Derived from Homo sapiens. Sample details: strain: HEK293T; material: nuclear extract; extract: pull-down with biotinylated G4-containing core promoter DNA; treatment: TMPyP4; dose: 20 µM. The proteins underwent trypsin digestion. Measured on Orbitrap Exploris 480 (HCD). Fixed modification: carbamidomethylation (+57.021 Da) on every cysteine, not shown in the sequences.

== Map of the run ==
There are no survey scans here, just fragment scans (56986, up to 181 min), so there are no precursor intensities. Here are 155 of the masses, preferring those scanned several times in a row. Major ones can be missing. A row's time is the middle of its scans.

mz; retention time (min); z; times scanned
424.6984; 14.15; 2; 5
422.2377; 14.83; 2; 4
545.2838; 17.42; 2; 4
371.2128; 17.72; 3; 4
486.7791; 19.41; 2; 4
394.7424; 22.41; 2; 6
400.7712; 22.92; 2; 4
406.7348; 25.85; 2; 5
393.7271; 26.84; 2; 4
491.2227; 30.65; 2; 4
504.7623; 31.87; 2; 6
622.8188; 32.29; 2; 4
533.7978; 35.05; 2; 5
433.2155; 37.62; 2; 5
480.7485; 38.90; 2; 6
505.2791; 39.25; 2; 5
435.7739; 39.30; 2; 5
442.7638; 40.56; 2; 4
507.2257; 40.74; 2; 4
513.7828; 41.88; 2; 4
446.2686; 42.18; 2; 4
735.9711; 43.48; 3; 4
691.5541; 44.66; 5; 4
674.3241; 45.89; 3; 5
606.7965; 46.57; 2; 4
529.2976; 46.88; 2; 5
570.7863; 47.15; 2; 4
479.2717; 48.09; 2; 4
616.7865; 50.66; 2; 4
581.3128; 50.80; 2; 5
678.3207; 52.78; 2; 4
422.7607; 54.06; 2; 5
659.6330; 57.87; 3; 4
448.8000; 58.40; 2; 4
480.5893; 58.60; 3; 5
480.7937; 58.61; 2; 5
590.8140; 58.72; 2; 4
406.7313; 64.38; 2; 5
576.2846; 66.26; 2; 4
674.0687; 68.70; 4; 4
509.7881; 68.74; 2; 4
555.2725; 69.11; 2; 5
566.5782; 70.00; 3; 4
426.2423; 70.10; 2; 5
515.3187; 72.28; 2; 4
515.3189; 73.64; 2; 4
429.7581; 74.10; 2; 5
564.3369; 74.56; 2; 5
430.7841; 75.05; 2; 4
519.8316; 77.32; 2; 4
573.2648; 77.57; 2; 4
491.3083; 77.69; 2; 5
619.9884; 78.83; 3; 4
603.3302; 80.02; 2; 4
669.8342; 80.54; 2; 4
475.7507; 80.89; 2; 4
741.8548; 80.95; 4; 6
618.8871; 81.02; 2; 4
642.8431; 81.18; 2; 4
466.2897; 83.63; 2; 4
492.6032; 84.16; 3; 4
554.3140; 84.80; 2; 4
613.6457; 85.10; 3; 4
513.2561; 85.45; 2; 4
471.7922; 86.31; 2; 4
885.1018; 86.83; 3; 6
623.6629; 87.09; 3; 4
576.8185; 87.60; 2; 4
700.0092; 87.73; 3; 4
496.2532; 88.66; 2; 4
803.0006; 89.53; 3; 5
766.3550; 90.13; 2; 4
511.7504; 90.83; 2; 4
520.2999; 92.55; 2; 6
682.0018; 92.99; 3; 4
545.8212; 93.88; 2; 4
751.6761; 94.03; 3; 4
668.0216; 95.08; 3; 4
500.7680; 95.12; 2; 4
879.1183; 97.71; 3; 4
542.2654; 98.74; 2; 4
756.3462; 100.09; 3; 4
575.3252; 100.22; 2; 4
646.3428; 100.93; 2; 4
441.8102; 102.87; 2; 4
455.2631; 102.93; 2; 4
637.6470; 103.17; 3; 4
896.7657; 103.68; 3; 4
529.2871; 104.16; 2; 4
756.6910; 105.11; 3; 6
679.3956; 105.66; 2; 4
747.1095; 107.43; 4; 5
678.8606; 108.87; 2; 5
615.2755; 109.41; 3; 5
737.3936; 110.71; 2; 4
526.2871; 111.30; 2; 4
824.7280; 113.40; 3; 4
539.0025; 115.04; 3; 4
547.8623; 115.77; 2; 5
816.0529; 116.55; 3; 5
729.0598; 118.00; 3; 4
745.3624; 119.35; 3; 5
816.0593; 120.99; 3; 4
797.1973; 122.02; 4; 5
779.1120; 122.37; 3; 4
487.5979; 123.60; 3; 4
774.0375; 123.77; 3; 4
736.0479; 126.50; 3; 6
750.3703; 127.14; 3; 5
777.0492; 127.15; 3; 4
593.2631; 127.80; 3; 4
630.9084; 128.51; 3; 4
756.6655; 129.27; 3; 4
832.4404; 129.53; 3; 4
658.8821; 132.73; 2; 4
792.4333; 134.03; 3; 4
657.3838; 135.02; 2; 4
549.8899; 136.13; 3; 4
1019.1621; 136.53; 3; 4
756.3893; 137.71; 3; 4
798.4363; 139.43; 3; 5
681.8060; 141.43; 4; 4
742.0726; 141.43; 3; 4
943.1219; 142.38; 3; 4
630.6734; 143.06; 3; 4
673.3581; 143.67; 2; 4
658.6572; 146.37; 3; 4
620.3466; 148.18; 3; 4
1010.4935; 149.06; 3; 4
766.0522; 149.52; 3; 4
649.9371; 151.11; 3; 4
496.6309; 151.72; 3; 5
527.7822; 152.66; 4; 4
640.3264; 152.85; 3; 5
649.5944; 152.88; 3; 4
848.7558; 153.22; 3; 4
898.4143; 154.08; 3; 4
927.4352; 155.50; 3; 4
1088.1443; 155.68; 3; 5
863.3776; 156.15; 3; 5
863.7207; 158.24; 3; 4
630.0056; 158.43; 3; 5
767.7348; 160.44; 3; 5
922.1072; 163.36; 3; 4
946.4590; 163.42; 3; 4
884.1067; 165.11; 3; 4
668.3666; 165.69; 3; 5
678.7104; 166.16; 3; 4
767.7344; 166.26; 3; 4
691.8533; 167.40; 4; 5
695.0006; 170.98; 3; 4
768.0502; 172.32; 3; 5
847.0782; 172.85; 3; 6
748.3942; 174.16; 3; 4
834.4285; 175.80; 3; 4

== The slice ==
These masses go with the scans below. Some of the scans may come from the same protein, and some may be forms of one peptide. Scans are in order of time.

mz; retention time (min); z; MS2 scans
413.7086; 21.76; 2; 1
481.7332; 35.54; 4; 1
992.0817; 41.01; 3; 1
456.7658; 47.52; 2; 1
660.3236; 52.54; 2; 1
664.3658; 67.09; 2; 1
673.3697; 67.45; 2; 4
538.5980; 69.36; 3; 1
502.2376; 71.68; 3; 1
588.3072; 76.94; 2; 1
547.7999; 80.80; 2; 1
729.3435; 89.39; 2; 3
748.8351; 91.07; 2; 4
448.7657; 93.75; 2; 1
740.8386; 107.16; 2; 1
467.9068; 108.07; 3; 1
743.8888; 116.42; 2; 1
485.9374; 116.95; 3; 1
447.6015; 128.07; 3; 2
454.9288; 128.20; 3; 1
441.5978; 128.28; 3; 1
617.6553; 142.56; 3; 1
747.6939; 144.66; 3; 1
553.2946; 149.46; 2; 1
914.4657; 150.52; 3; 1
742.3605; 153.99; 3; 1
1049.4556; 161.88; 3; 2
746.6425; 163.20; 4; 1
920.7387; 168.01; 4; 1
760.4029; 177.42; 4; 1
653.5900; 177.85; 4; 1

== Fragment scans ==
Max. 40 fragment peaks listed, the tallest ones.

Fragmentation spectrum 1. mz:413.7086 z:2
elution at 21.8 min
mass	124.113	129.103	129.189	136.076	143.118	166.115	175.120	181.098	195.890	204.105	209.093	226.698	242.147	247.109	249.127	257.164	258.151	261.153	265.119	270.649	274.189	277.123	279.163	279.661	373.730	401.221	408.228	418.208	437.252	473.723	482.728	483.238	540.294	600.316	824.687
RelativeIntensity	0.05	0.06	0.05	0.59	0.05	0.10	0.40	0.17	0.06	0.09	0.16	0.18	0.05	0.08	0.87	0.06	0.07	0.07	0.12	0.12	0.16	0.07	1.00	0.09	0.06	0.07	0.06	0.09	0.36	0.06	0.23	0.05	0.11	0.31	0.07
Peak assignments: no ion series assigned
Leading candidate: unassigned

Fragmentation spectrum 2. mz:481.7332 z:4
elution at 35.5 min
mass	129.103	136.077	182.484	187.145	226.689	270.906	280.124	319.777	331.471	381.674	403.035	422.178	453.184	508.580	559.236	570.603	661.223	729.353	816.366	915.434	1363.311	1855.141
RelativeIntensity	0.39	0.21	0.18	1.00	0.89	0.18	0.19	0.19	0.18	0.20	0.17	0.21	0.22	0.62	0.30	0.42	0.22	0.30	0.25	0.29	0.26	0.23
Peak assignments: a2 = 187.15, y4++ = 280.12, y3 = 422.18, y12+++ = 508.58, y4 = 559.24, y14+++ = 570.60, y6 = 729.35, y7 = 915.43
Leading candidate: TLDAHEDKVWGLHCSR
Match probability: 90%
Runners-up: -

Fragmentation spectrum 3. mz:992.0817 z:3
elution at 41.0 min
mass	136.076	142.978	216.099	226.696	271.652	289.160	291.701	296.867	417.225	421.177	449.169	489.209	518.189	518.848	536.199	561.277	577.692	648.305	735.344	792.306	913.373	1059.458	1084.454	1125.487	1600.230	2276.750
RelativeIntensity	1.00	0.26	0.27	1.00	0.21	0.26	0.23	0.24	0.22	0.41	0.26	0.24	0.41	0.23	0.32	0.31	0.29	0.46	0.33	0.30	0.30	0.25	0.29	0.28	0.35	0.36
Peak assignments: imm(Y) = 136.08, int(SQ) = 216.10, y3 = 289.16, y4 = 417.23, b4 = 449.17, int(PYNN) = 489.21, b5-H2O = 518.19, b5 = 536.20, y6 = 561.28, y7 = 648.31, y8 = 735.34, b7 = 792.31
Leading candidate: [-17.0265]-QSSYSQQPYNNQGQQQNM[+15.9949]ESSGSQGGR
Match probability: 90%
Runners-up: -

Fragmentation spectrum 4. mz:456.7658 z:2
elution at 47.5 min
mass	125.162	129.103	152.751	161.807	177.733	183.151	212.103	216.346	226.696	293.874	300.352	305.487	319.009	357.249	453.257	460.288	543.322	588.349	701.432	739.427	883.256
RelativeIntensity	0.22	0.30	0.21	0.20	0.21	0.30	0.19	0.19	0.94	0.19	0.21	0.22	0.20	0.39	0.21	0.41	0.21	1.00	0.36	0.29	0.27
Peak assignments: b3 = 212.10, y4 = 460.29, y5 = 588.35, y6 = 701.43
Leading candidate: GGPLQALTR
Match probability: 80%
Runners-up: another sequence or form (confidence 20%)

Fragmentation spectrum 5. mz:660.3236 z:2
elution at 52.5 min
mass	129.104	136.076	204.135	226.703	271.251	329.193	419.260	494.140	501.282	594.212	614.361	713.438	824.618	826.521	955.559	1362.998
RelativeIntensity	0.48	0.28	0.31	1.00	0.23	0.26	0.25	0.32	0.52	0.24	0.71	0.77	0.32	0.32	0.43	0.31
Peak assignments: y3 = 329.19, b4 = 494.14, y5 = 501.28, y6 = 614.36, y7 = 713.44, y8 = 826.52, y9 = 955.56
Leading candidate: M[+15.9949]GCEIVIATPGR
Match probability: 99%
Runners-up: -

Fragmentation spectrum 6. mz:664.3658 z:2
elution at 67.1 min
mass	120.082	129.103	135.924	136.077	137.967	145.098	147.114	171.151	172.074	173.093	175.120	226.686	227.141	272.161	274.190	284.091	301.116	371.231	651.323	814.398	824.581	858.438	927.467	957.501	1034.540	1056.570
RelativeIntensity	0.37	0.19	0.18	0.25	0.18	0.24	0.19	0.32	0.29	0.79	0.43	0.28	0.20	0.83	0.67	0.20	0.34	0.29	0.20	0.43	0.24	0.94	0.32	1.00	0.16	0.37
Peak assignments: a2 = 145.10, b2 = 173.09, y1 = 175.12, b3 = 272.16, y2 = 274.19, b4 = 371.23, y8 = 858.44, y9 = 957.50, y10 = 1056.57
Leading candidate: TAVVVGT[-18.0106]ITDDVR
Match probability: 25%
Runners-up: TAVVVGTIT[-18.0106]DDVR (confidence 25%); TAVVVGTITD[-18.0106]DVR (confidence 15%); TAVVVGTITDD[-18.0106]VR (confidence 15%)
These differ only in where the modification sits.

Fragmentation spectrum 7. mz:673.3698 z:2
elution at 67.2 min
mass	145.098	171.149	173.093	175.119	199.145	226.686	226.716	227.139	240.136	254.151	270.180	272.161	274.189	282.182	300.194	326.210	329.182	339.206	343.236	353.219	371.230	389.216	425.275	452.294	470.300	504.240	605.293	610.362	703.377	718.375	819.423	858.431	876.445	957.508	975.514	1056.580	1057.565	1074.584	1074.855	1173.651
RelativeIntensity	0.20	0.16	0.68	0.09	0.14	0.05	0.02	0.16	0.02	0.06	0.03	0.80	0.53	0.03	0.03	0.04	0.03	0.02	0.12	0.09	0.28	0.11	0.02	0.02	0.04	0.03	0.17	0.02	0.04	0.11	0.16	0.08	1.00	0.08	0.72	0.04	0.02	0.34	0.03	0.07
Peak assignments: a2 = 145.10, int(VV-CO) = 171.15, b2 = 173.09, y1 = 175.12, int(VV) = 199.15, b3-H2O = 254.15, int(AVV) = 270.18, b3 = 272.16, y2 = 274.19, a4 = 343.24, b4-H2O = 353.22, b4 = 371.23, y3 = 389.22, b5 = 470.30, y4 = 504.24, y5 = 605.29, b7-H2O = 610.36, y6 = 718.38, y7 = 819.42, y8-H2O = 858.43, y8 = 876.45, y9 = 975.51, y10-H2O = 1056.58, y10-NH3 = 1057.57, y10 = 1074.58, y11 = 1173.65
Leading candidate: TAVVVGTITDDVR
Match probability: 99%
Runners-up: -

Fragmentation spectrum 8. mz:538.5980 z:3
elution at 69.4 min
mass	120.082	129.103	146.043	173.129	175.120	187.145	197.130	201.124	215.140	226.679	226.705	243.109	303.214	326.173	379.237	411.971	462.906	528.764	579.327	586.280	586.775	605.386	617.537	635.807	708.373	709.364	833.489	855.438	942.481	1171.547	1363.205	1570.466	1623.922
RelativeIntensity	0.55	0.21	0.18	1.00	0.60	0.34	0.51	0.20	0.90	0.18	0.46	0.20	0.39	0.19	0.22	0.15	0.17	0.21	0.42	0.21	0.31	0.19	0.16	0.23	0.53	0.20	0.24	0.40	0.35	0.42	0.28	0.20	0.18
Peak assignments: imm(F) = 120.08, int(TV-CO) = 173.13, y1 = 175.12, int(TV) = 201.12, a2 = 215.14, y2 = 303.21, b3-H2O = 326.17, y8++ = 528.76, y4 = 579.33, y9++ = 586.28, y10++ = 635.81, y5 = 708.37, y6 = 855.44, y7 = 942.48, y9 = 1171.55
Leading candidate: ELTVDNSFEFEKR
Match probability: 99%
Runners-up: -

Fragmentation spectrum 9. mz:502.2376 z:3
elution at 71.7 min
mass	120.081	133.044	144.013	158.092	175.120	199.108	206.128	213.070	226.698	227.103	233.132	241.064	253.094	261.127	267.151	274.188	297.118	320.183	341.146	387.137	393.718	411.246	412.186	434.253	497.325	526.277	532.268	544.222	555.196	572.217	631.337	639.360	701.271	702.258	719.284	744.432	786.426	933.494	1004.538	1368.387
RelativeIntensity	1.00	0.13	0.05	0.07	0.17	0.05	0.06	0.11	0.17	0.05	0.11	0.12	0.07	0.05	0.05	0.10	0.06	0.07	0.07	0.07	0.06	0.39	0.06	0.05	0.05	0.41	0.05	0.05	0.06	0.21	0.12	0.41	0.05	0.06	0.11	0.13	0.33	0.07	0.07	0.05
Peak assignments: imm(F) = 120.08, a1 = 133.04, y1-NH3 = 158.09, y1 = 175.12, int(PE-CO) = 199.11, y3++ = 206.13, int(PE) = 227.10, int(DH) = 253.09, y2 = 274.19, y5++ = 320.18, int(PEN) = 341.15, b3 = 387.14, y6++ = 393.72, y3 = 411.25, int(PENA) = 412.19, y4 = 526.28, a5 = 544.22, b5-NH3 = 555.20, b5 = 572.22, y5 = 639.36, b6-H2O = 701.27, b6-NH3 = 702.26, b6 = 719.28, y6 = 786.43, y7 = 933.49, y8 = 1004.54
Leading candidate: CPENAFFLDHVR
Match probability: 99%
Runners-up: -

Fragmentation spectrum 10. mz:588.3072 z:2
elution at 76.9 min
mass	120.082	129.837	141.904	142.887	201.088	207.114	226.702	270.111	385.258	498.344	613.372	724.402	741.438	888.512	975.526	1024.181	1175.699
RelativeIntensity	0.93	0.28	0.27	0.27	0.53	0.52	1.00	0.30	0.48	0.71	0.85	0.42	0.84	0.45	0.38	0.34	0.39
Peak assignments: imm(F) = 120.08, b2 = 201.09, b3-H2O = 270.11, y3 = 385.26, y4 = 498.34, y5 = 613.37, y6-NH3 = 724.40, y6 = 741.44, y7 = 888.51, y8 = 975.53
Leading candidate: EASFQDLPLR
Match probability: 99%
Runners-up: -

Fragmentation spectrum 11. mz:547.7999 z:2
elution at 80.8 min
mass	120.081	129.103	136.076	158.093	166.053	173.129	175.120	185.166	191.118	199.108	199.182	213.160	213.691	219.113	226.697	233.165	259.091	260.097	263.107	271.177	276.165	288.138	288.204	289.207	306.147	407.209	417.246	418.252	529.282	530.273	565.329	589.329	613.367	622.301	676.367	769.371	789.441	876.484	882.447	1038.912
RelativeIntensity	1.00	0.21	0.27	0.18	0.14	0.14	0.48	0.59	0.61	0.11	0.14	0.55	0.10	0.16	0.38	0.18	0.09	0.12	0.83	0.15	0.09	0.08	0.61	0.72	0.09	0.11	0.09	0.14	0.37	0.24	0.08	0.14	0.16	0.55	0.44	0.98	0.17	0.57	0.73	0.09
Peak assignments: imm(F) = 120.08, y1-NH3 = 158.09, y1 = 175.12, a2 = 185.17, b2 = 213.16, y2 = 276.17, y3 = 407.21, y5 = 622.30, y6 = 769.37, y7 = 882.45
Leading candidate: VLIFSQMTR
Match probability: 80%
Runners-up: another sequence or form (confidence 20%)

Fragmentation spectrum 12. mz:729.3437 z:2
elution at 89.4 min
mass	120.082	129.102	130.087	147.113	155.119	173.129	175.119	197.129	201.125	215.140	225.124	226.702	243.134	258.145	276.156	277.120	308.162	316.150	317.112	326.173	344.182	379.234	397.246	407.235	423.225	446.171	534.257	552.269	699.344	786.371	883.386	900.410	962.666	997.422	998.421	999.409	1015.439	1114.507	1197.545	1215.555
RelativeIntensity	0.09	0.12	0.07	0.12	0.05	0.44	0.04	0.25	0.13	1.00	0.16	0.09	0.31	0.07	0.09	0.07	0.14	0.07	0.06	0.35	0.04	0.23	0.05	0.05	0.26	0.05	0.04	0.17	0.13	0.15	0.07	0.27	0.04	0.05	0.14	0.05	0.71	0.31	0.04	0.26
Compared with scan 8, this peptide measures about 156.10 Da lighter. Moved by the same mass: that scan's y2 to 147.11 (y1 here), y4 to 423.23 (y3 here), y5 to 552.27 (y4 here), y6 to 699.34 (y5 here), y7 to 786.37 (y6 here).
Peak assignments: imm(F) = 120.08, y1-H2O = 129.10, y1-NH3 = 130.09, y1 = 147.11, int(TV-CO) = 173.13, int(TV) = 201.13, a2 = 215.14, b2-H2O = 225.12, b2 = 243.13, y2-H2O = 258.15, y2 = 276.16, int(FE) = 277.12, int(TVD) = 316.15, int(DNS) = 317.11, b3-H2O = 326.17, b3 = 344.18, y3 = 423.23, y4-H2O = 534.26, y4 = 552.27, y5 = 699.34, y6 = 786.37, y7-NH3 = 883.39, y7 = 900.41, y8-H2O = 997.42, y8-NH3 = 998.42, y8 = 1015.44, y9 = 1114.51, y10-H2O = 1197.55, y10 = 1215.56
Leading candidate: ELTVDNSFEFEK
Match probability: 99%
Runners-up: -

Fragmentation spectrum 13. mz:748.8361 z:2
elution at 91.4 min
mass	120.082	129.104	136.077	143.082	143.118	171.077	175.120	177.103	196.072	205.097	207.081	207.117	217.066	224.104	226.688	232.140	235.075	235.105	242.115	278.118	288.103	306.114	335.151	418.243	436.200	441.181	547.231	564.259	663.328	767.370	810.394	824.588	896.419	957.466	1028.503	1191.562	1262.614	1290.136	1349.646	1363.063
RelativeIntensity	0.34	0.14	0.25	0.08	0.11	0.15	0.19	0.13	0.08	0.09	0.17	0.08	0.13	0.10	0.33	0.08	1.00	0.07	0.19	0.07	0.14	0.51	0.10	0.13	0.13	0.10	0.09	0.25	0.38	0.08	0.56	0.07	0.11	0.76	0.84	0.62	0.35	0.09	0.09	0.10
Peak assignments: imm(F) = 120.08, imm(Y) = 136.08, b2-CH4SO = 171.08, y1 = 175.12, a2 = 207.08, b2-H2O = 217.07, b2 = 235.08, b3-CH4SO = 242.12, a3 = 278.12, b3-H2O = 288.10, b3 = 306.11, y2 = 335.15, y3 = 436.20, y4-NH3 = 547.23, y4 = 564.26, y5 = 663.33, y6 = 810.39, y7 = 957.47, y8 = 1028.50, y9 = 1191.56, y10 = 1262.61, y11 = 1349.65
Leading candidate: M[+15.9949]SAYAFFVQTCR
Match probability: 99%
Runners-up: -

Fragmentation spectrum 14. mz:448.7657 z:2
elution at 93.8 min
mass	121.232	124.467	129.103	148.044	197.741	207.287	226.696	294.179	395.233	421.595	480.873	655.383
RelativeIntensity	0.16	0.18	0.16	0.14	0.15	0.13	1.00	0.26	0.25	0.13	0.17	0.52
Peak assignments: y1-H2O = 129.10, y2 = 294.18, y3 = 395.23, y5 = 655.38
Leading candidate: LQFLTFK
Match probability: 95%
Runners-up: -

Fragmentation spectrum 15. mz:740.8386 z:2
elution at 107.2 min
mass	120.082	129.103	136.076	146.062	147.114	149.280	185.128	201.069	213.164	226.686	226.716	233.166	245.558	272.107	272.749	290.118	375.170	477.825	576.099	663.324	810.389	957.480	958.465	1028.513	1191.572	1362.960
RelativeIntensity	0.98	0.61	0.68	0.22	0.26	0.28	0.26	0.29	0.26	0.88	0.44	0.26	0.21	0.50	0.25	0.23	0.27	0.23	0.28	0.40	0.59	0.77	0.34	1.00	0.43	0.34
Relative to scan 13, this peptide measures about 15.99 Da lighter. The peaks in common include that scan's y5, y6, y7, y8 and y9. Moved by the same mass: scan 13's b3 to 290.12.
Peak assignments: imm(F) = 120.08, imm(Y) = 136.08, b2-H2O = 201.07, b3-H2O = 272.11, b3 = 290.12, y5 = 663.32, y6 = 810.39, y7 = 957.48, y8 = 1028.51, y9 = 1191.57
Leading candidate: MSAYAFFVQTCR
Match probability: 90%
Runners-up: -

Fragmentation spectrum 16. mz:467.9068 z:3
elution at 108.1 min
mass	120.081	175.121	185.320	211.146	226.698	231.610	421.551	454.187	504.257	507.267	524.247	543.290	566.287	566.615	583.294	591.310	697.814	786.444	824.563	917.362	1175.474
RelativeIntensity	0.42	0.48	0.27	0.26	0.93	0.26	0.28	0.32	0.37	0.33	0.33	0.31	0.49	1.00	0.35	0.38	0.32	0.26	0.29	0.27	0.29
Peak assignments: no ion series assigned
Leading candidate: none found

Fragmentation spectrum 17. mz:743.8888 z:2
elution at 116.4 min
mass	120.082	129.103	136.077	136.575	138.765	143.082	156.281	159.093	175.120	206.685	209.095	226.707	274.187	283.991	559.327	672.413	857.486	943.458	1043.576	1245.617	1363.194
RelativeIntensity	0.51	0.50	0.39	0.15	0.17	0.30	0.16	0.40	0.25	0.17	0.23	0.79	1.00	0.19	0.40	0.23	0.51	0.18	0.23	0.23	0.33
Peak assignments: b2 = 143.08, imm(W) = 159.09, y1 = 175.12, y2 = 274.19, y5 = 559.33, y6 = 672.41, y8 = 857.49, y9 = 1043.58, y11 = 1245.62
Leading candidate: AAVDSWNAIVADVR
Match probability: 99%
Runners-up: -

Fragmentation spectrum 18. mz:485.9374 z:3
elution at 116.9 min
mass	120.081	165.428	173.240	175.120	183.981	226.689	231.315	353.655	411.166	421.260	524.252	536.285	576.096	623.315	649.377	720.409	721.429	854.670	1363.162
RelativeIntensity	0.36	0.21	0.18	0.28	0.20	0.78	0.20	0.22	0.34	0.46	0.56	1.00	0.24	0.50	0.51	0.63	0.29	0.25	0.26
Peak assignments: imm(F) = 120.08, y1 = 175.12, b4 = 411.17, y3 = 421.26, b5 = 524.25, y4 = 536.29, b6 = 623.32, y5 = 649.38, y6 = 720.41
Leading candidate: GHTDIVLALDVFR
Match probability: 99%
Runners-up: -

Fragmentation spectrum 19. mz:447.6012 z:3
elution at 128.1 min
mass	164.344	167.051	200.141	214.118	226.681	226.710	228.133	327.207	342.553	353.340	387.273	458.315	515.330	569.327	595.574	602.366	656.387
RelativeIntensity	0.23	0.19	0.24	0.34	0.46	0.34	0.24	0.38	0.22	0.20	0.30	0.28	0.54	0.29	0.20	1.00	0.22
Peak assignments: int(NI-CO) = 200.14, b2 = 214.12, int(NI) = 228.13, b3 = 327.21, y3 = 387.27, y4 = 458.32, y5 = 515.33, b5 = 569.33, y6 = 602.37
Leading candidate: VNILEVASGAVLR
Match probability: 99%
Runners-up: -

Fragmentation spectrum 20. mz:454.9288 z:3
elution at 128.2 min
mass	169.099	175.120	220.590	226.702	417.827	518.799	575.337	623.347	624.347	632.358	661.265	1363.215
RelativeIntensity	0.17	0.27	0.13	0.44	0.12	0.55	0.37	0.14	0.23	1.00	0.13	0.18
Peak assignments: no ion series assigned
Leading candidate: unknown

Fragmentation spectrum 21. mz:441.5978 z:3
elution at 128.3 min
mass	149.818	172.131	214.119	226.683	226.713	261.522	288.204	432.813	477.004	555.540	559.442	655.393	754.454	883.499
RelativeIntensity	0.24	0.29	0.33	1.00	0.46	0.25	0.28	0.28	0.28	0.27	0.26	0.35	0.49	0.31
Peak assignments: b2 = 214.12, y2 = 288.20, y7 = 655.39, y8 = 754.45, y9 = 883.50
Leading candidate: VNILEVAS[-18.0106]GAVLR
Match probability: 35%
Runners-up: another sequence or form (confidence 65%)

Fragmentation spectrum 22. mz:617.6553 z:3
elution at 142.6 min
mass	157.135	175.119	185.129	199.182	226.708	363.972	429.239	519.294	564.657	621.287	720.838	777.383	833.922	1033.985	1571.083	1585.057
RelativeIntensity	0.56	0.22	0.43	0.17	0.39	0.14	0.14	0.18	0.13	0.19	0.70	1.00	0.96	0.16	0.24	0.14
Peak assignments: a2 = 157.14, y1 = 175.12, b2 = 185.13, y5 = 519.29, y10++ = 621.29, y12++ = 720.84, y13++ = 777.38, y14++ = 833.92
Leading candidate: ALLLAQWAWQEGSVTR and a sodium ion in place of a proton (+21.982 Da), position not fixed by the fragments
Match probability: 40%
Runners-up: another sequence or form (confidence 60%)

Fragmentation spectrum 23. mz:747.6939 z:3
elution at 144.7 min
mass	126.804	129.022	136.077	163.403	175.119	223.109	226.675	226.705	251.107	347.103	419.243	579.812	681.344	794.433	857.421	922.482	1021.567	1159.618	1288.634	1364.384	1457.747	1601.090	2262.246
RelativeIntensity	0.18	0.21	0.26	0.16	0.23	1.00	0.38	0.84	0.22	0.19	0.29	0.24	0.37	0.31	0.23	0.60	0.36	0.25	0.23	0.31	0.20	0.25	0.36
Peak assignments: imm(Y) = 136.08, y1 = 175.12, a2 = 223.11, b2 = 251.11, y3 = 419.24, y9++ = 579.81, y5 = 681.34, y6 = 794.43, y14-NH3++ = 857.42, y7 = 922.48, y8 = 1021.57
Leading candidate: SYM[+15.9949]LQDSLEHVQLFDLMR
Match probability: 90%
Runners-up: -

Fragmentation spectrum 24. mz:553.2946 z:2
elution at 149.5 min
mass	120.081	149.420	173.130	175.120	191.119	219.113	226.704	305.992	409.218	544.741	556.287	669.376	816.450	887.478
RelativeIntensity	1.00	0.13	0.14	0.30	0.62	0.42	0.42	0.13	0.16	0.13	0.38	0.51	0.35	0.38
Peak assignments: imm(F) = 120.08, y1 = 175.12, a2 = 191.12, b2 = 219.11, y3 = 409.22, y4 = 556.29, y5 = 669.38, y6 = 816.45, y7 = 887.48
Leading candidate: AFAFLFSFR
Match probability: 99%
Runners-up: -

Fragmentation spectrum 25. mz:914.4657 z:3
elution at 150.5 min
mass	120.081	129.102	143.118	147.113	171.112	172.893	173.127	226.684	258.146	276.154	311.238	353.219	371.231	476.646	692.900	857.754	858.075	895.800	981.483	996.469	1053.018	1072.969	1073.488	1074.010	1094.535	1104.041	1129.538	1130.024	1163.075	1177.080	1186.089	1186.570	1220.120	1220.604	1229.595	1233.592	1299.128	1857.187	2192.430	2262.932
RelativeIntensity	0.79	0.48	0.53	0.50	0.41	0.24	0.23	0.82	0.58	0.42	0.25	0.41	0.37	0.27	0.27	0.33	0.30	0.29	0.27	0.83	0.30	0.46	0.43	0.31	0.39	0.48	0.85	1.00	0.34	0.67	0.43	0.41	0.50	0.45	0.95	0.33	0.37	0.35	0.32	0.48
Peak assignments: imm(F) = 120.08, y1-H2O = 129.10, a2 = 143.12, y1 = 147.11, b2 = 171.11, y2-H2O = 258.15, y2 = 276.15, b4-H2O = 353.22, b4 = 371.23, b18++ = 996.47, b19++ = 1053.02, b20-H2O++ = 1094.54, y19++ = 1129.54, b21++ = 1177.08, y20++ = 1186.09, y21-H2O++ = 1220.60, y21++ = 1229.60, b22++ = 1233.59
Leading candidate: GIISILDEECLRPGEATDLTFLEK + a sodium ion in place of a proton (+21.982 Da) (site open)
Match probability: 40%
Runners-up: another sequence or form (confidence 60%)

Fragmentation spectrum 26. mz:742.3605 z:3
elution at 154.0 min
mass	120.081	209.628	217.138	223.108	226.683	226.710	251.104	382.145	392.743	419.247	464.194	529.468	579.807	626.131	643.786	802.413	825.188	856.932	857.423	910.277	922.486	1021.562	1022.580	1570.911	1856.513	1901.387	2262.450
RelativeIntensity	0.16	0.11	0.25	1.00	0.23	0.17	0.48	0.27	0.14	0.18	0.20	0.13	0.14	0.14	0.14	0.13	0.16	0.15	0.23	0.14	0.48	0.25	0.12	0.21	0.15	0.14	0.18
Compared with scan 23, the neutral mass is about 16.00 Da lighter. Shared peaks include scan 23's b2, y3, y7, y8 and y9++.
Peak assignments: imm(F) = 120.08, a2 = 223.11, b2 = 251.10, b3 = 382.15, y3 = 419.25, y9++ = 579.81, b11-NH3++ = 643.79, y14-H2O++ = 856.93, y14-NH3++ = 857.42, y7 = 922.49, y8 = 1021.56
Leading candidate: SYMLQDSLEHVQLFDLMR
Match probability: 90%
Runners-up: -

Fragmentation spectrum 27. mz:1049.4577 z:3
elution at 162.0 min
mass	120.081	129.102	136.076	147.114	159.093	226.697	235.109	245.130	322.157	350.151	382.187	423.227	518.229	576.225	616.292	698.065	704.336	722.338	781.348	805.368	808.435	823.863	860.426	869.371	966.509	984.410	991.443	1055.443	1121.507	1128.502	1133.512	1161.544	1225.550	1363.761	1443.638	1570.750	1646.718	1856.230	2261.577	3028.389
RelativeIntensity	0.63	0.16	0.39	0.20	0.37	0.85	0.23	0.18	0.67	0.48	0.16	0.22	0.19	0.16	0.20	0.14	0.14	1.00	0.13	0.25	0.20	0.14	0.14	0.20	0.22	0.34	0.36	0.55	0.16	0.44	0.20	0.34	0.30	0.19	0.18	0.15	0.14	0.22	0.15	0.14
Peak assignments: imm(F) = 120.08, y1-H2O = 129.10, imm(Y) = 136.08, y1 = 147.11, imm(W) = 159.09, int(YA) = 235.11, int(PF) = 245.13, a2 = 322.16, b2 = 350.15, int(PFH) = 382.19, y3 = 423.23, int(PFASD) = 518.23, int(PFHYA) = 616.29, y6-H2O = 704.34, y6 = 722.34, y7 = 869.37, y8 = 984.41, y9-CH4SO = 991.44, y9 = 1055.44, b8 = 1128.50, y11-CH4SO = 1161.54, b9 = 1225.55, b11 = 1443.64
Leading candidate: WYYPFHYAPFASDFEGIADM[+15.9949]PSDFEK
Match probability: 90%
Runners-up: -

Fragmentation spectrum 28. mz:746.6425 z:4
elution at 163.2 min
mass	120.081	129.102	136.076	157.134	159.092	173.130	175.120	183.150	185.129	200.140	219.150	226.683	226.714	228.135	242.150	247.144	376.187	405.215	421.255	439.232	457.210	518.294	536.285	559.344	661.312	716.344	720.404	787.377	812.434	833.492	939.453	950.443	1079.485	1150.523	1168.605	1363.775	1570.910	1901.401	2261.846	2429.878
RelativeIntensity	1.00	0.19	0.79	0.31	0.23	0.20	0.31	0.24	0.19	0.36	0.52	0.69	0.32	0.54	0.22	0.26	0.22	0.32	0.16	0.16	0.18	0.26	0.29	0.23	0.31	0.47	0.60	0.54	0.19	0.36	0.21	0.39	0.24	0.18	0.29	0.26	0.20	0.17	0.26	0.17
Peak assignments: imm(F) = 120.08, y1 = 175.12, a2 = 219.15, b2 = 247.14, b3 = 376.19, y3 = 421.26, y4 = 536.29, y6 = 720.40, y7 = 833.49
Leading candidate: VFELQTSACQILHGHTDIVLALDVFR as its M+1 isotope
Match probability: 85%
Runners-up: another sequence or form (confidence 15%)

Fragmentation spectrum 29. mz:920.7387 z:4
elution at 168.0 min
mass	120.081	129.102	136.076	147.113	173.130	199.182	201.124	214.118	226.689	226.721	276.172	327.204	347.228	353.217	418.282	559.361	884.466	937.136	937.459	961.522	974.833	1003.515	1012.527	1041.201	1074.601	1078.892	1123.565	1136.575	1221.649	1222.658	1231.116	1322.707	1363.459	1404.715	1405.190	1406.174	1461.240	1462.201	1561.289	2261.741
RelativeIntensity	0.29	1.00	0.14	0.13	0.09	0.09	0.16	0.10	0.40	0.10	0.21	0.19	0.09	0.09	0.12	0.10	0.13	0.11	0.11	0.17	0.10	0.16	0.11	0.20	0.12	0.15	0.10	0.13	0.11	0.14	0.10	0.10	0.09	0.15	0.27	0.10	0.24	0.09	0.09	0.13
Peak assignments: imm(F) = 120.08, y1-H2O = 129.10, y1 = 147.11, b2 = 276.17, y3 = 347.23, b5 = 559.36, y8 = 961.52, y18++ = 1003.52, y27+++ = 1041.20, y9 = 1074.60, y28+++ = 1078.89, y10 = 1221.65, y10 isotope = 1222.66, y11 = 1322.71, y25++ = 1461.24, y27++ = 1561.29
Leading candidate: FKGIISILDEECLRPGEATDLTFLEKLEDTVK
Match probability: 90%
Runners-up: -

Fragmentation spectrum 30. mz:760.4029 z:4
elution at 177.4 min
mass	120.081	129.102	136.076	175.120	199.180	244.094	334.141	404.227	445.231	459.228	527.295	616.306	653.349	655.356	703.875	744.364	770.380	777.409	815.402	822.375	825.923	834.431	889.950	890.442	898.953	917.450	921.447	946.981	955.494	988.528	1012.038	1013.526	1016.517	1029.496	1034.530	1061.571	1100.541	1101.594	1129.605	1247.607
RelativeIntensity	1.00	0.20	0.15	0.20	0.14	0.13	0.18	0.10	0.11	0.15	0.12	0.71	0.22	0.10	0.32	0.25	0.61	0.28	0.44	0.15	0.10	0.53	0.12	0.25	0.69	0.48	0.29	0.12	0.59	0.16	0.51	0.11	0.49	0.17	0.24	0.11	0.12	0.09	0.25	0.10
Peak assignments: imm(F) = 120.08, y1 = 175.12, int(QD) = 244.09, b8++ = 459.23, b5 = 527.30, y11++ = 653.35, b6 = 655.36, y12++ = 703.88, b7 = 770.38, y13++ = 777.41, y14-NH3++ = 825.92, y14++ = 834.43, y15-H2O++ = 889.95, y15-NH3++ = 890.44, y15++ = 898.95, b8 = 917.45, y16-NH3++ = 946.98, y16++ = 955.49, a9 = 988.53, y17++ = 1012.04, prec+++ = 1013.53, b9 = 1016.52, y18++ = 1061.57, b10 = 1129.61
Leading candidate: DRVGVQDFVLLENFTSEAAFIENLRR
Match probability: 90%
Runners-up: -

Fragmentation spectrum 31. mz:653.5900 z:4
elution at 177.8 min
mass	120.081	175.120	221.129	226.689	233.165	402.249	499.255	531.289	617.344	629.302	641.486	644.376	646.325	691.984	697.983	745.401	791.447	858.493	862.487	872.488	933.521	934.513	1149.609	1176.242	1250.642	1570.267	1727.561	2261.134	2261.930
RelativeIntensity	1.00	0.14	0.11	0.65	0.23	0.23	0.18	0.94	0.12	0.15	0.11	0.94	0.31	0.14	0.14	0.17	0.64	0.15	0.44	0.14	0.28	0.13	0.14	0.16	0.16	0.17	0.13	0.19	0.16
Peak assignments: imm(F) = 120.08, y1 = 175.12, y3 = 402.25, b5 = 499.26, y4 = 531.29, b6-NH3 = 629.30, y5 = 644.38, b6 = 646.33, b7 = 745.40, y6 = 791.45, y7 = 862.49, y8 = 933.52, y10 = 1149.61, y11 = 1250.64
Leading candidate: VGVQDFVLLENFTSEAAFIENLR
Match probability: 99%
Runners-up: -

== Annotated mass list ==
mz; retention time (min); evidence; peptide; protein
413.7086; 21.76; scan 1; unknown; -
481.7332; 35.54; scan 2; TLDAHEDKVWGLHCSR; TBL3
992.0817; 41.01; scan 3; [-17.0265]-QSSYSQQPYNNQGQQQNM[+15.9949]ESSGSQGGR; TAF15
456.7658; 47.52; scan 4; GGPLQALTR (uncertain); TMPO, if the peptide is right
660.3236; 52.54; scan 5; M[+15.9949]GCEIVIATPGR; DDX23
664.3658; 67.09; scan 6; TAVVVGT[-18.0106]ITDDVR (site uncertain); RPL18
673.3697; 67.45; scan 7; TAVVVGTITDDVR; RPL18
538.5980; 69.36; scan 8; ELTVDNSFEFEKR; RSL24D1
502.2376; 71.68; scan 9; CPENAFFLDHVR; MYO1C
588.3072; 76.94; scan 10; EASFQDLPLR; CECR2
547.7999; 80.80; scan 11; VLIFSQMTR (uncertain); SMARCA5 (or a close relative), if the peptide is right
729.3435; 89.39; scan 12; ELTVDNSFEFEK; RSL24D1
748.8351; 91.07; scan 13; M[+15.9949]SAYAFFVQTCR; HMGB3
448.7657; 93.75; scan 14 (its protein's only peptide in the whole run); LQFLTFK; ZNF280B (rests on one peptide)
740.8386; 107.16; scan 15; MSAYAFFVQTCR; HMGB3
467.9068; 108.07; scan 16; unknown; -
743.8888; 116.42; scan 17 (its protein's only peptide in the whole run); AAVDSWNAIVADVR; DZIP3 (rests on one peptide)
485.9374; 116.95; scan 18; GHTDIVLALDVFR; TBL3
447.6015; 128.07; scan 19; VNILEVASGAVLR; TBL3
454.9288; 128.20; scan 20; unknown; -
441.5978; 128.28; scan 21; VNILEVAS[-18.0106]GAVLR (only a guess); TBL3, if the peptide is right
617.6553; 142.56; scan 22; ALLLAQWAWQEGSVTR, carrying a sodium ion in place of a proton (+21.982 Da) at an undetermined site (only a guess); TBL3, if the peptide is right
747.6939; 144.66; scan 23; SYM[+15.9949]LQDSLEHVQLFDLMR; CLK3
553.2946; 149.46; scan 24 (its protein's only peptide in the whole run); AFAFLFSFR; ZNF490 (rests on one peptide)
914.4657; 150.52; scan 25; GIISILDEECLRPGEATDLTFLEK, carrying a sodium ion in place of a proton (+21.982 Da) at an undetermined site (only a guess); MYO1C, if the peptide is right
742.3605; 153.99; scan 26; SYMLQDSLEHVQLFDLMR; CLK3
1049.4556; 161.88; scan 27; WYYPFHYAPFASDFEGIADM[+15.9949]PSDFEK; XRN2
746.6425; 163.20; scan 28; VFELQTSACQILHGHTDIVLALDVFR as its M+1 isotope; TBL3
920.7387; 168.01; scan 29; FKGIISILDEECLRPGEATDLTFLEKLEDTVK; MYO1C
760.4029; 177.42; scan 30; DRVGVQDFVLLENFTSEAAFIENLRR; MYO1C
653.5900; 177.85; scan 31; VGVQDFVLLENFTSEAAFIENLR; MYO1C

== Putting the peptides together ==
- Scans 2, 18, 19 and 28: 4 peptides of Transducin beta-like protein 3 (TBL3, Q12788). These scans cover residues 47-59, 361-386 and 600-615 of its 808 residues. Scans 21 and 22 may belong here too.
- Scans 8 and 12: 2 peptides of Probable ribosome biogenesis protein RLP24 (RSL24D1, Q9UHA3). These scans cover residues 62-74 of its 163 residues.
- Scans 9, 29, 30 and 31: 4 peptides of Unconventional myosin-Ic (MYO1C, O00159). These scans cover residues 44-69, 487-518 and 802-813 of its 1063 residues. Scan 25 may belong here too.